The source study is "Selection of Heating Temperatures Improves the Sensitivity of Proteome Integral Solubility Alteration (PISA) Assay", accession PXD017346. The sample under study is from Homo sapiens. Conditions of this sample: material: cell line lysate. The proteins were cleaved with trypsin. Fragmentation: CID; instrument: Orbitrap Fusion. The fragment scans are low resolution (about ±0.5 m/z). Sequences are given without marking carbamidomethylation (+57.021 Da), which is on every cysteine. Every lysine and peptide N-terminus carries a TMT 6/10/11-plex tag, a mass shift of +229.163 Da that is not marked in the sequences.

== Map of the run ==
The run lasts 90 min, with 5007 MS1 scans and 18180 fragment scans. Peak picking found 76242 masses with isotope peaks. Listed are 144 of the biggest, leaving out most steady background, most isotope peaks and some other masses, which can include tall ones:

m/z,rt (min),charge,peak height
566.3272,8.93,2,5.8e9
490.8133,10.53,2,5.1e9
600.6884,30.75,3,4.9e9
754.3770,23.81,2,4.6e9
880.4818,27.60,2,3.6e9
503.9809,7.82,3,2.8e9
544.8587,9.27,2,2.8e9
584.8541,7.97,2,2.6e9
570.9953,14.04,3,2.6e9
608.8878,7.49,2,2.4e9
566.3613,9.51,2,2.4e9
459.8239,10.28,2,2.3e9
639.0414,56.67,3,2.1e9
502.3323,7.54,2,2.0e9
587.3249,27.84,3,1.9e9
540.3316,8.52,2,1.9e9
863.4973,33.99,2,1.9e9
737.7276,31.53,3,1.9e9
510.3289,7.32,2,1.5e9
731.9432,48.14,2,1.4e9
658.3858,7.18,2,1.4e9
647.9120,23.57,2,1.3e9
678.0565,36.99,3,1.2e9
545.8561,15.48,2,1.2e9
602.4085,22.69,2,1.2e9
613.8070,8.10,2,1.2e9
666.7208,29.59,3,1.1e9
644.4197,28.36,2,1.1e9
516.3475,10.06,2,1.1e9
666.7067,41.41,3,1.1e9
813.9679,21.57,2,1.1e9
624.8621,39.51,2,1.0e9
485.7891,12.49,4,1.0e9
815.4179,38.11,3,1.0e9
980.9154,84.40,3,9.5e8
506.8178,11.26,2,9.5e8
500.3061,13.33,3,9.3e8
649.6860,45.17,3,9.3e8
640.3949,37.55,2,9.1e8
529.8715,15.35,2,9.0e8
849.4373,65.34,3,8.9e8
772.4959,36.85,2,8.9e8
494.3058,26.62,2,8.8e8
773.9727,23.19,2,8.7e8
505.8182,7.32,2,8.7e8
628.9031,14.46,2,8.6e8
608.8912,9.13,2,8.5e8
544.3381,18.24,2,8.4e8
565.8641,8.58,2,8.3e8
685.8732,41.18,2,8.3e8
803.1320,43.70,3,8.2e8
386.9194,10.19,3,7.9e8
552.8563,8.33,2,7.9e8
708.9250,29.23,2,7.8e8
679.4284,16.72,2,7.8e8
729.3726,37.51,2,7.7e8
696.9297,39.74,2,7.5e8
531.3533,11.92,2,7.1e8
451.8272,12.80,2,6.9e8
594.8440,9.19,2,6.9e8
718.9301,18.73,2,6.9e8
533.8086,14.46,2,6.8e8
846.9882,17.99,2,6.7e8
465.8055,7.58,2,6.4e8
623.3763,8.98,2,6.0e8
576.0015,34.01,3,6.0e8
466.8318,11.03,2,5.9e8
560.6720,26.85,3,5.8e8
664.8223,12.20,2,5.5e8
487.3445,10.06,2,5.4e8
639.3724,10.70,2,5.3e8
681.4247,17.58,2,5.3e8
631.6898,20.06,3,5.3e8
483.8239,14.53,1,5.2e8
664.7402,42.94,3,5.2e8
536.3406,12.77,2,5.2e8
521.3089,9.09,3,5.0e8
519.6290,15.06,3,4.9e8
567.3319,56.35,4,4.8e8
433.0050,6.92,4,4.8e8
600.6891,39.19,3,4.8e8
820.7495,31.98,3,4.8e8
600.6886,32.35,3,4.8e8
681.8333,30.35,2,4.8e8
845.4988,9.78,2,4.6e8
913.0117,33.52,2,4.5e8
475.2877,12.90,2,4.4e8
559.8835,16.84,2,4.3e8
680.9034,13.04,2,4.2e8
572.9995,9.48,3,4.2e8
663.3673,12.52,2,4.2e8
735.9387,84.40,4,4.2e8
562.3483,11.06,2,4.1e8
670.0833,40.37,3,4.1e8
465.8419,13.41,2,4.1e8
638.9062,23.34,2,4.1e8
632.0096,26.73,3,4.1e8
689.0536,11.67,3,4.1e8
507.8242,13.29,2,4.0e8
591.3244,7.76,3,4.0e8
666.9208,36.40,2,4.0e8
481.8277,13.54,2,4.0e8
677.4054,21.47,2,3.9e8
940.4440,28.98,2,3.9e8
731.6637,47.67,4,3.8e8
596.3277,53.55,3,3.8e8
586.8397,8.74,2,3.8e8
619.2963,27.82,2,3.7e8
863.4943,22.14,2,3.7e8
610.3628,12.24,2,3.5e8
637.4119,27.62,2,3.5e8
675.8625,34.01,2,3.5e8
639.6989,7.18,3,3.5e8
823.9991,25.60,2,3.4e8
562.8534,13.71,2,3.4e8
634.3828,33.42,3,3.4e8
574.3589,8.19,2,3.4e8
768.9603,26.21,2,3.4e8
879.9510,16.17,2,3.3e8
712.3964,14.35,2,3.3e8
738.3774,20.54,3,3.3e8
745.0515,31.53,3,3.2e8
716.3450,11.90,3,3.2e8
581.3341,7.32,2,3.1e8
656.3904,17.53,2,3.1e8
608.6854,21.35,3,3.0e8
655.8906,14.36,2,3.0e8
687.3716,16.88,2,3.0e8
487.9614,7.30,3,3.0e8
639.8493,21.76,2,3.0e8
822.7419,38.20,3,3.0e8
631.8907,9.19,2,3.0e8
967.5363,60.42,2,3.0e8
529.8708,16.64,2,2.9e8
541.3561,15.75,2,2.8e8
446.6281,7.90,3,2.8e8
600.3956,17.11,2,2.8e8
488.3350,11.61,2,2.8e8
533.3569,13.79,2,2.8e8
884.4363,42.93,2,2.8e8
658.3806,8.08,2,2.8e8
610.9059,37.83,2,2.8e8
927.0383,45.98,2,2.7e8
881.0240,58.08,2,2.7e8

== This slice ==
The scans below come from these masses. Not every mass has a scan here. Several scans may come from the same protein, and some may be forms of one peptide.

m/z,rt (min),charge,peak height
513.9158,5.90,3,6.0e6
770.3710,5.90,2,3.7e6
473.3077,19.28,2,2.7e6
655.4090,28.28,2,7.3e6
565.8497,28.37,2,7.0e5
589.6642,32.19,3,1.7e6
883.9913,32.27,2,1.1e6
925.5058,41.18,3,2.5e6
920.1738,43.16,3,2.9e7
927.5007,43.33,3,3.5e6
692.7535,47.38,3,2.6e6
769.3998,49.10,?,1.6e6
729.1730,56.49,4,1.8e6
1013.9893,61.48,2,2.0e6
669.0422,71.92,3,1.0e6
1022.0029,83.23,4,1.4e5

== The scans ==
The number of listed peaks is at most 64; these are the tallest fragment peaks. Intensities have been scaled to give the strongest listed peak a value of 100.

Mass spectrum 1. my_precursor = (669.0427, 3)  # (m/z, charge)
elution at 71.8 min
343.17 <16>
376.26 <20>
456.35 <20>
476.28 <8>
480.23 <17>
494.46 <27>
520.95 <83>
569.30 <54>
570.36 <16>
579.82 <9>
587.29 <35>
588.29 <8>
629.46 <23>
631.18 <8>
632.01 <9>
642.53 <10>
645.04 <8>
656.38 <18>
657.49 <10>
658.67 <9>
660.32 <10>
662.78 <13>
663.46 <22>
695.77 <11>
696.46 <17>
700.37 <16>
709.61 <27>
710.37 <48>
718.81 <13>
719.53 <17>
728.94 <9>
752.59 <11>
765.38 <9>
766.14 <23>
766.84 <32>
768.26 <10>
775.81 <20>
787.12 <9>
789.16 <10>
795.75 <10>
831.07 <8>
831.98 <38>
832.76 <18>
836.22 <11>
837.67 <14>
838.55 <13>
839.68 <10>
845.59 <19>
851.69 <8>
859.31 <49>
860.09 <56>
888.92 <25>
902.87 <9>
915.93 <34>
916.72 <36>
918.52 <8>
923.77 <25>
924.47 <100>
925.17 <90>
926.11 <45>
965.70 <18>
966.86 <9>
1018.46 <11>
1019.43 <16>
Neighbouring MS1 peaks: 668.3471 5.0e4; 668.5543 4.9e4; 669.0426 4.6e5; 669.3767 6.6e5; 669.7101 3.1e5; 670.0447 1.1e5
Match: LLIPVAEGMNEIWLR plus a sodium ion in place of a proton (+21.982 Da), site not determined (confidence 0.90)
Source protein: Fermitin family homolog 2 (FERMT2, Q96AC1)
Peak annotations: b3+ or y4-H2O+ 569.30 | b13++ 859.31 | b11++ 710.37 | y14++ 831.98 | y4+ 587.29 | b14++ 915.93 | b12++ 766.84 | b7++ 494.46 | b2+ 456.35 | b1+ 343.17 | y12++ 718.81 | y8+ 1018.46 | b5+ 765.38

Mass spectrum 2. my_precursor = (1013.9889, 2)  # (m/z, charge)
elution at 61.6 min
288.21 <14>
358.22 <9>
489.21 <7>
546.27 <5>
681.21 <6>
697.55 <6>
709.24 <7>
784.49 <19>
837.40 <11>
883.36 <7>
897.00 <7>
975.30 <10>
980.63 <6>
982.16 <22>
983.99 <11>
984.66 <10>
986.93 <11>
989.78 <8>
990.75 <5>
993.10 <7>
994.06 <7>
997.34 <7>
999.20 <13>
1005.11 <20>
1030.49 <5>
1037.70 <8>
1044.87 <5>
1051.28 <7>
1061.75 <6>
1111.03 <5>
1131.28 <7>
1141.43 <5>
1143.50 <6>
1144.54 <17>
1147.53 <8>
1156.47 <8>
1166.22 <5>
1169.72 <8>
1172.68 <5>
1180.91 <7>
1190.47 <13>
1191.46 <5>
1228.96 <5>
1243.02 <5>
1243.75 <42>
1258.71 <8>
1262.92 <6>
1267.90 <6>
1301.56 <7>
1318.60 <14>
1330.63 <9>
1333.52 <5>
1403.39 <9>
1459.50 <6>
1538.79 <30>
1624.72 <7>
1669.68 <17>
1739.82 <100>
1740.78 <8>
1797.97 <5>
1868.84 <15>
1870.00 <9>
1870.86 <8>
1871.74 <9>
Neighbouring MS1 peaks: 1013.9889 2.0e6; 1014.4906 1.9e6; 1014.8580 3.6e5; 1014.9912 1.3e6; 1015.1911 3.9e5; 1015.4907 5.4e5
Match: QMGYQCFVSFFDLR (confidence 0.99)
Source protein: Eukaryotic translation initiation factor 3 subunit I (EIF3I, Q13347)
Peak annotations: b12+ 1739.82 | b8+ 1243.75 | y12+ 1538.79 | precursor-H2O++ 1005.11 | y6+ 784.49 | b7+ 1144.54 | y13+ 1669.68 | y10+ 1318.60 | y2+ 288.21 | y9+ 1190.47 | b5+ 837.40 | b1+ 358.22 | b9+ 1330.63 | b12+ 13C 1740.78 | b11+ 1624.72 | b4+ 709.24 | b2+ 489.21 | y10-NH3+ 1301.56 | b6+ 997.34 | y7+ 883.36 | y5+ 697.55 | y9-H2O+ 1172.68 | y8+ 1030.49 | y9+ 13C 1191.46 | b3+ 546.27

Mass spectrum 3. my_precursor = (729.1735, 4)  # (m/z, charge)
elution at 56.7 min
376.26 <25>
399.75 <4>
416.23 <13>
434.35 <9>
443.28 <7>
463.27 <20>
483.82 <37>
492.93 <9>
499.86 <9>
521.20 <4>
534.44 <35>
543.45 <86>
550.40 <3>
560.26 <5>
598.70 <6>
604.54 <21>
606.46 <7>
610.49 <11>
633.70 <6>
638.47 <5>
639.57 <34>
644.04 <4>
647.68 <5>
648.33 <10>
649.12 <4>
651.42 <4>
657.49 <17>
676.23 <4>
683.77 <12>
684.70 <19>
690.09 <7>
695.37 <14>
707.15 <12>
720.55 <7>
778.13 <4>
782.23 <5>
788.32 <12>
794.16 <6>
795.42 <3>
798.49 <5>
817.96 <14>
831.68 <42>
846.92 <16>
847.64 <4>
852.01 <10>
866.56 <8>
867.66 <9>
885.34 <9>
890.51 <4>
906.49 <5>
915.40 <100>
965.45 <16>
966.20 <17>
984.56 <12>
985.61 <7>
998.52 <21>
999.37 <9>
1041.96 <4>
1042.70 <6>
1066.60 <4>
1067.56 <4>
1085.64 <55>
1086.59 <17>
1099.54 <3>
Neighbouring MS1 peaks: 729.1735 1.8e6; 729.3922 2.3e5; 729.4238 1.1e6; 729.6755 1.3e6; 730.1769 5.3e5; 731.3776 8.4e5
Match: DPAGDISVTPPAPAALPVALPTVASK (confidence 0.99)
Source protein: InaD-like protein (PATJ, Q8NI35)
Peak annotations: y17++ 915.40 | b9++ 543.45 | b9+ 1085.64 | y6+ 831.68 | y3+ 534.44 | y1+ 376.26 | y2+ 463.27 | b9+ 13C 1086.59 | y18++ 965.45 | y15++ 817.96 | y6++ 416.23 | b8+ 984.56 | b16++ 852.01 | b7+ 885.34 | y16++ 866.56 | y10++ 606.46 | b6+ 798.49 | b9-H2O+ 1067.56

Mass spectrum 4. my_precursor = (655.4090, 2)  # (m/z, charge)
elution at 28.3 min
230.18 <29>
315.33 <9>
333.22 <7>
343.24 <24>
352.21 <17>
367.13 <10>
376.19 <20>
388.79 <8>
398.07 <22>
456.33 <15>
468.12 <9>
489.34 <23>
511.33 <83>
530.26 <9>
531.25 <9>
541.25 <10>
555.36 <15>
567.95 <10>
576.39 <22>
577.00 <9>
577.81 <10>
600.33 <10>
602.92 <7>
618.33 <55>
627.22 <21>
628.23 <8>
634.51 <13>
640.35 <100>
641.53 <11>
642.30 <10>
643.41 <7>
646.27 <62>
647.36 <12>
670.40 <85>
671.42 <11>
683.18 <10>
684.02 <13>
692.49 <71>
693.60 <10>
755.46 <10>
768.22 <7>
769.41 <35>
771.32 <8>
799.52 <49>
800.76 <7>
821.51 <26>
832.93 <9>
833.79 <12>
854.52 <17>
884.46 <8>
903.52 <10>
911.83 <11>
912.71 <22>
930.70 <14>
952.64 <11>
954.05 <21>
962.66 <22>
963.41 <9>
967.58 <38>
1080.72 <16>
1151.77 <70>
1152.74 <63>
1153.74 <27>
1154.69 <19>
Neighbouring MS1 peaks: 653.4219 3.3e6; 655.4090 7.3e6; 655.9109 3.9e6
Match: IIVDELK and a sodium ion in place of a proton (+21.982 Da), position not fixed by the fragments (confidence 0.90)
Source protein: Small ribosomal subunit protein RACK1 (RACK1, P63244)
Peak annotations: y3+ 640.35 | b4+ 670.40 | precursor-H2O++ 646.27 | y6+ 967.58 | b5+ 821.51 | b1+ 343.24 | y2+ 489.34 | y1+ 376.19 | y5+ 854.52 | b3+ 555.36 | b2+ 456.33 | y3+ 13C 641.53 | b4+ 13C 671.42 | y4+ 755.46 | a1+ 315.33

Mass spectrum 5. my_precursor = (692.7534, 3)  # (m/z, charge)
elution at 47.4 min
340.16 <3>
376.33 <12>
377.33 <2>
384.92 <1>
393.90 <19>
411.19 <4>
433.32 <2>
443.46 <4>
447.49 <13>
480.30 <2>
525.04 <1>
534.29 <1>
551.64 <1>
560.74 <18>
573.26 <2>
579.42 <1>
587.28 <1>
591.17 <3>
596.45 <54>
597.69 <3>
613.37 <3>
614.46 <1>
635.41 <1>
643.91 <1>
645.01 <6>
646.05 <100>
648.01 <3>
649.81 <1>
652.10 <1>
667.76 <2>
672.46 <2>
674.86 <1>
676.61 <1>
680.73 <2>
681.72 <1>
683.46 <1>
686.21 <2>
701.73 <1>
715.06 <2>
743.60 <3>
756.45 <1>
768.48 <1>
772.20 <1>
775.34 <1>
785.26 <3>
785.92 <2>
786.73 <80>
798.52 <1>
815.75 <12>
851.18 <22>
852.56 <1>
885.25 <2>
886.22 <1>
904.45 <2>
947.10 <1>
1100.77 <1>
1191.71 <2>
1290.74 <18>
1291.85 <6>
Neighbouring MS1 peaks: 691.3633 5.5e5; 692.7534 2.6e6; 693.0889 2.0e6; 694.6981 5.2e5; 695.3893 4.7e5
Match: VNGLPPEIAAVPELAK (confidence 0.99)
Source protein: Trimethylguanosine synthase (TGS1, Q96RS0)
Peak annotations: b11++ 646.05 | y5+ 786.73 | b10++ 596.45 | b15++ 851.18 | y5++ 393.90 | b9++ or y3+ 560.74 | b11+ 1290.74 | y2+ 447.49 | y1+ 376.33 | b14++ 815.75 | b11+ 13C 1291.85 | b4+ 613.37 | b10+ 1191.71 | y1+ 13C 377.33 | b4+ 13C 614.46

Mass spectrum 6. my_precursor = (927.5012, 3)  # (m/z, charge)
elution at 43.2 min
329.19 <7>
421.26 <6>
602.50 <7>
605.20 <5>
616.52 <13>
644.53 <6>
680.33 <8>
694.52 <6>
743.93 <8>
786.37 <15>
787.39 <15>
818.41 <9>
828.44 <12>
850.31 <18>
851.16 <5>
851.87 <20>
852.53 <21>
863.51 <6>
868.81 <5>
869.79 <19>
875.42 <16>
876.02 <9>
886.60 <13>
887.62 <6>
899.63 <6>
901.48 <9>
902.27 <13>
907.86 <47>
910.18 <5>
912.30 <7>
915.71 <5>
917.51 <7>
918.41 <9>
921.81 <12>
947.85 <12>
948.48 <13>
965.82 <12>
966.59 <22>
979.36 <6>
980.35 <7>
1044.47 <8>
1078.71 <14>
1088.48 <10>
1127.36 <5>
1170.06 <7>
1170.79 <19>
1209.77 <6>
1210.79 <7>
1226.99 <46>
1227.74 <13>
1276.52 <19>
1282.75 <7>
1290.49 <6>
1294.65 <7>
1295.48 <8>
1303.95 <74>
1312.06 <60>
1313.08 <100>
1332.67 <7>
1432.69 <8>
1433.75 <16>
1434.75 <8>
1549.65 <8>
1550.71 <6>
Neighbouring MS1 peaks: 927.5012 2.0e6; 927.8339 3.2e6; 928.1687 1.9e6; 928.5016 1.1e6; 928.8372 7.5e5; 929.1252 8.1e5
Match: VLSKPPEGVVSEVEMLSSQER, carrying a sodium ion in place of a proton (+21.982 Da) at an undetermined site (confidence 0.90)
Source protein: A-kinase anchor protein 12 (AKAP12, Q02952)
Peak annotations: b20++ 1303.95 | y20++ 1226.99 | b12++ 851.87 | y7+ 850.31 | y9+ 1078.71 | b7++ 616.52 | b4+ 886.60 | y17++ 947.85 | b14++ or b5-H2O+ 965.82 | precursor-H2O+++ 921.81 | b16++ 1088.48 | y20+++ 818.41 | b13++ 901.48 | b10++ 743.93 | y14+ 1549.65 | b1+ 329.19 | y19++ 1170.06 | y11+ 1294.65 | y8+ 979.36 | b9++ 694.52 | b4+ 13C 887.62 | y16++ 899.63 | y14+ 13C 1550.71

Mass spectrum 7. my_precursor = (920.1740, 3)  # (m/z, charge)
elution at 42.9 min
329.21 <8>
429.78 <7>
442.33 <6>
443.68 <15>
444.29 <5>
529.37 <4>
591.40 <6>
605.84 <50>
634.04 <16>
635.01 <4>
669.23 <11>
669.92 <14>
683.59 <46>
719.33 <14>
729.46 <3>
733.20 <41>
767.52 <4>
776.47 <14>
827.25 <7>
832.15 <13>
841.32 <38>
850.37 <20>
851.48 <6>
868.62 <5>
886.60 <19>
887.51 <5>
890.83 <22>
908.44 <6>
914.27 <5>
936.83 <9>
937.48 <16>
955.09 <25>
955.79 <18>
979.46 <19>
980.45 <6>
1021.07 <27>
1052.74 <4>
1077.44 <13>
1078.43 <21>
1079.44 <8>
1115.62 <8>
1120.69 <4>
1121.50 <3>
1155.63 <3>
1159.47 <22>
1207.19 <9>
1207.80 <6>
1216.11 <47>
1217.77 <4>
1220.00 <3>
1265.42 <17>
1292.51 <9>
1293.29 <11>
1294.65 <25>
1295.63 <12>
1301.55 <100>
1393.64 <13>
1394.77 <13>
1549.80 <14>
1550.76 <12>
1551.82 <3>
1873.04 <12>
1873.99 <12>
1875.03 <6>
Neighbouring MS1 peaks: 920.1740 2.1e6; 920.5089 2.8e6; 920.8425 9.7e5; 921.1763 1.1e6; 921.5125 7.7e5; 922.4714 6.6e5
Against scan 6, this peptide measures about 21.98 Da lighter. Recurring here: scan 6's b1+, b4+, y7+, y8+, y9+, y11+ and y14+. Shifted by that mass, divided by the ion's charge: scan 6's b7++ to 605.84, b9++ to 683.59, b10++ to 733.20, b12++ to 841.32, b13++ to 890.83.
Match: VLSKPPEGVVSEVEMLSSQER (confidence 0.99)
Source protein: A-kinase anchor protein 12 (AKAP12, Q02952)
Peak annotations: b7++ 605.84 | y20++ 1216.11 | b9++ 683.59 | b10++ 733.20 | b12++ 841.32 | b15++ 1021.07 | b14++ 955.09 | y11+ 1294.65 | b13++ 890.83 | y19++ 1159.47 | y9+ 1078.43 | y7+ 850.37 | b4+ 886.60 | y8+ 979.46 | b8++ 634.04 | b4++ 443.68 | y14+ 1549.80 | y6+ 719.33 | b11++ 776.47 | y12+ 13C 1394.77 | b16++ 1077.44 | b12-H2O++ 832.15 | y12+ 1393.64 | y14+ 13C 1550.76 | y11+ 13C 1295.63 | b20++ 1292.51 | y17++ 936.83 | y18++ 1115.62 | y9+ 13C 1079.44 | b1+ 329.21 | y8+ 13C 980.45 | y7+ 13C 851.48 | b2+ 442.33 | b4+ 13C 887.51 | precursor-H2O+++ 914.27 | b4-H2O+ 868.62 | b17++ 1120.69 | b3+ 529.37 | a6+ 1052.74

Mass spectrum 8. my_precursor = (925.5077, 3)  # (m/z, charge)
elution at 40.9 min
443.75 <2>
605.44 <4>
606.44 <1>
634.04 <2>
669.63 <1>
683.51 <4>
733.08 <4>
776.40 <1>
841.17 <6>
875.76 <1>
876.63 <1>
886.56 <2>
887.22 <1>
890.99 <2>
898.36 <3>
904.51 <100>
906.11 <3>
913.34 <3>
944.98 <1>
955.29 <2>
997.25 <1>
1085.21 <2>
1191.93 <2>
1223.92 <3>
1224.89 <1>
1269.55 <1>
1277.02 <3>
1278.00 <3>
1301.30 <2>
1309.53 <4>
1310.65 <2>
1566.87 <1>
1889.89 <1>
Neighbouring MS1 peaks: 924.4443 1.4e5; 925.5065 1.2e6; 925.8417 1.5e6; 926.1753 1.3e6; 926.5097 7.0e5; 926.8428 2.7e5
Compared with scan 7, the neutral mass is about 16.00 Da heavier. The peaks in common include that scan's b4++, b7++, b9++, b10++, b12++ and b13++. Shifted by that mass, divided by the ion's charge: scan 7's y20++ to 1223.92.
Match: VLSKPPEGVVSEVEM(+15.99)LSSQER (confidence 0.99)
Source protein: A-kinase anchor protein 12 (AKAP12, Q02952)
Peak annotations: b12++ 841.17 | b10++ 733.08 | b9++ 683.51 | b7++ 605.44 | y20++ 1223.92 | b13++ 890.99 | b4++ 443.75

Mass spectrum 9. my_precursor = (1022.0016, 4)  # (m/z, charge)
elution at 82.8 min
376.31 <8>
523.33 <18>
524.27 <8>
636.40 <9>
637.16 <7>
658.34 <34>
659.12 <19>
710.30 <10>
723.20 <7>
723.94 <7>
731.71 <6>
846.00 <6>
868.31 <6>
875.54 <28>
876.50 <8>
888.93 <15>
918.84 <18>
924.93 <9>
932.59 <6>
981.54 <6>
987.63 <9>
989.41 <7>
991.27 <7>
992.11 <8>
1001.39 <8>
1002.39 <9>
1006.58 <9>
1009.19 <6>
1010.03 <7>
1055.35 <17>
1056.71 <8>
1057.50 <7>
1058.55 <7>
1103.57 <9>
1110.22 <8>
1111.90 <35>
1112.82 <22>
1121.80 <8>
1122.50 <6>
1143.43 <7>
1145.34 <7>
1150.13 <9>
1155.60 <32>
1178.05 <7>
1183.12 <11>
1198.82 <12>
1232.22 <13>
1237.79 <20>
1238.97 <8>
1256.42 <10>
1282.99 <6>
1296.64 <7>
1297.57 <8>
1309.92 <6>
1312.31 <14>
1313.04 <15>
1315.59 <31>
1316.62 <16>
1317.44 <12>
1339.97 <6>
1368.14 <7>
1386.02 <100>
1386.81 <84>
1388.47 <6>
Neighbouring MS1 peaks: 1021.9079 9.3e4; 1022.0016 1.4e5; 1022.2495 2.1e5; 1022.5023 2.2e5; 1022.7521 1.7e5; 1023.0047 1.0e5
Match: FDTVEDFWALYNHIQLSSNLM(+15.99)PGCDYSLFK (confidence 0.90)
Source protein: Eukaryotic translation initiation factor 4E (EIF4E, P06730)
Peak annotations: b21++ 1386.02 | b16++ 1111.90 | y9++ 658.34 | y9+ 1315.59 | y2+ 523.33 | b15++ 1055.35 | y13++ 888.93 | b20++ 1312.31 | b18++ or y28+++ 1198.82 | y3+ 636.40 | y9-H2O+ 1297.57 | y6+ 1001.39 | y1+ 376.31 | y2+ 13C 524.27 | y18++ 1178.05 | b14++ 991.27 | y14++ 932.59

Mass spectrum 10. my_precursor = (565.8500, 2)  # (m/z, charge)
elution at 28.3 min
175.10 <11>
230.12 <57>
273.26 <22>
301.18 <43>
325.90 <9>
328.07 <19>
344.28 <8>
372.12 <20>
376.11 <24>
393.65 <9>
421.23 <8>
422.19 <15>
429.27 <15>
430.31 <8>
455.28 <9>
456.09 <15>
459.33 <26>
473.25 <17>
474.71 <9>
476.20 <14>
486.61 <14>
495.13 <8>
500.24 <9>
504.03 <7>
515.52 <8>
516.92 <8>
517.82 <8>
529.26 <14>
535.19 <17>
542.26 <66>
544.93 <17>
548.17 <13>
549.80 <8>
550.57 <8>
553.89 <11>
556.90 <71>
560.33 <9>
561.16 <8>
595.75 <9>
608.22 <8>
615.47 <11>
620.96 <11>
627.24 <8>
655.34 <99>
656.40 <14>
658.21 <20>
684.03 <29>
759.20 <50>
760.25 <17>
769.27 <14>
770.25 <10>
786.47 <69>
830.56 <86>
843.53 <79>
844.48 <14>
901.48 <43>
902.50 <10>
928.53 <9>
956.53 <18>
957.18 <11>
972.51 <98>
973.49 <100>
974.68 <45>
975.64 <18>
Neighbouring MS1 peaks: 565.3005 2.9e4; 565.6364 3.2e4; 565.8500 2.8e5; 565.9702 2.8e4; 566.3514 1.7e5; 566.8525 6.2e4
Match: AAGLLMGLR (confidence 0.99)
Source protein: Neuropeptide W (NPW, Q8N729)
Peak annotations: b5+ 655.34 | y8+ 830.56 | b7+ 843.53 | precursor-H2O++ 556.90 | b6+ 786.47 | b4+ 542.26 | y7+ 759.20 | b1+ 301.18 | a1+ 273.26 | b2+ 372.12 | y3-NH3+ 328.07 | b8+ 956.53 | y7+ 13C 760.25 | b3+ 429.27 | y4+ 476.20 | b7+ 13C 844.48 | b5+ 13C 656.40 | y1+ 175.10 | a2+ 344.28 | a5+ 627.24

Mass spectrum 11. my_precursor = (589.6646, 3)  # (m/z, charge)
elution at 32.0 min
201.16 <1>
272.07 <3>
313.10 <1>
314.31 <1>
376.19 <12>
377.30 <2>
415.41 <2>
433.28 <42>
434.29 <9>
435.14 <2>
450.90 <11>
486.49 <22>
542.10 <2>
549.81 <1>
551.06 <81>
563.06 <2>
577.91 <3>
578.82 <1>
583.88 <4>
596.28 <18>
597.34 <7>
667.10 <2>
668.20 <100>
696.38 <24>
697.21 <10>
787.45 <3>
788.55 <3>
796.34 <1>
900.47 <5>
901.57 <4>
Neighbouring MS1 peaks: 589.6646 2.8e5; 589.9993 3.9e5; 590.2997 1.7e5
Match: MTPEVLAEAYGK (confidence 0.99)
Source protein: 5'-nucleotidase domain-containing protein 1 (NT5DC1, Q5TFE4)
Peak annotations: b10++ 668.20 | b8++ 551.06 | y2+ 433.28 | b11++ 696.38 | b7++ 486.49 | y3+ 596.28 | y1+ 376.19 | b6++ 450.90 | y3+ 13C 597.34 | b6+ 900.47 | precursor-H2O+++ 583.88 | b6+ 13C 901.57 | b5+ 787.45 | y1+ 13C 377.30

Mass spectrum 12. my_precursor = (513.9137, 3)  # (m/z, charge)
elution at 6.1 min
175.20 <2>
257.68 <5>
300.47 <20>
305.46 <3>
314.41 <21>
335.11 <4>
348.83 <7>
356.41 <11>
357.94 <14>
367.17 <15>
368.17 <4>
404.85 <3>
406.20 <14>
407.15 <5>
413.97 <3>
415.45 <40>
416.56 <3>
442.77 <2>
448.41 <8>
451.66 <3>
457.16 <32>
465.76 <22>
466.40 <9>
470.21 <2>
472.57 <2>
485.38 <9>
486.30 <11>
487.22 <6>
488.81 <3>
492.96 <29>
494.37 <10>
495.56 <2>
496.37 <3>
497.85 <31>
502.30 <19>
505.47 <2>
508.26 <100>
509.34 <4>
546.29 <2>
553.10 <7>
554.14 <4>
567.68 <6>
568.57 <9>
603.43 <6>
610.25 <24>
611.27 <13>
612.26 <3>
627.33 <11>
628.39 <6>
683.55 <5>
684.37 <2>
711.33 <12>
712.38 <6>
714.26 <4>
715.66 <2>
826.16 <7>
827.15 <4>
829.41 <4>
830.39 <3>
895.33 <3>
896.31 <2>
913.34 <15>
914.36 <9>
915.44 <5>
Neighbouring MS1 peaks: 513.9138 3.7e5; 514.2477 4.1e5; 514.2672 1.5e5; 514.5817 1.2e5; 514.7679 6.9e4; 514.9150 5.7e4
Match: HFLSDTGM(+15.99)ACR (confidence 0.99)
Source protein: 5'-nucleotidase domain-containing protein 1 (NT5DC1, Q5TFE4)
Peak annotations: precursor-H2O+++ 508.26 | b5++ 415.45 | y8++ 457.16 | y5+ 610.25 | b6++ 465.76 | b3++ 314.41 | b1+ 367.17 | y8+ 913.34 | y3+ 406.20 | b4++ 357.94 | y6+ 711.33 | y6++ 356.41 | a2+ 486.30 | b3+ 627.33 | b7++ 494.37 | b7-H2O++ 485.38 | y8+ 13C 914.36 | y8-H2O++ 448.41 | b8++ 567.68 | y6+ 13C 712.38 | b9++ 603.43 | b3+ 13C 628.39 | b10++ 683.55 | b2++ 257.68 | y3+ 13C 407.15 | b5+ 829.41 | y2+ 335.11 | b1+ 13C 368.17 | y8-H2O+ 895.33 | b2-H2O+ 496.37 | b5+ 13C 830.39 | y1+ 175.20 | y8-H2O+ 13C 896.31

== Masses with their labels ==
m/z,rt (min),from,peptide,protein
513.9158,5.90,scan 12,HFLSDTGM(+15.99)ACR,NT5DC1
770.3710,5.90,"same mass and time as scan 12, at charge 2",HFLSDTGM(+15.99)ACR,NT5DC1
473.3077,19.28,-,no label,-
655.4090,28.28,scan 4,"IIVDELK, carrying a sodium ion in place of a proton (+21.982 Da) at an undetermined site",RACK1
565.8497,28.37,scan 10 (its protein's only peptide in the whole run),AAGLLMGLR,NPW (rests on one peptide)
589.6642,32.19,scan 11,MTPEVLAEAYGK,NT5DC1
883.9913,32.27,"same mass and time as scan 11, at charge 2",MTPEVLAEAYGK,NT5DC1
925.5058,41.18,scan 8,VLSKPPEGVVSEVEM(+15.99)LSSQER,AKAP12
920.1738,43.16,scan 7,VLSKPPEGVVSEVEMLSSQER,AKAP12
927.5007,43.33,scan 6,VLSKPPEGVVSEVEMLSSQER with a sodium ion in place of a proton (+21.982 Da) (unlocalised),AKAP12
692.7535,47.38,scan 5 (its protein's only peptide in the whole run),VNGLPPEIAAVPELAK,TGS1 (rests on one peptide)
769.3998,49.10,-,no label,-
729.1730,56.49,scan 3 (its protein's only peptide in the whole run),DPAGDISVTPPAPAALPVALPTVASK,PATJ (rests on one peptide)
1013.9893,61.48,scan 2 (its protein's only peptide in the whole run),QMGYQCFVSFFDLR,EIF3I (rests on one peptide)
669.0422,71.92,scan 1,LLIPVAEGMNEIWLR with a sodium ion in place of a proton (+21.982 Da) (unlocalised),FERMT2
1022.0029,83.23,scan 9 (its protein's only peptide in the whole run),FDTVEDFWALYNHIQLSSNLM(+15.99)PGCDYSLFK,EIF4E (rests on one peptide)

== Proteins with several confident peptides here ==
- Scans 11 and 12: 2 peptides of 5'-nucleotidase domain-containing protein 1 (NT5DC1, Q5TFE4). These scans cover residues 94-105 and 110-120 of its 455 residues.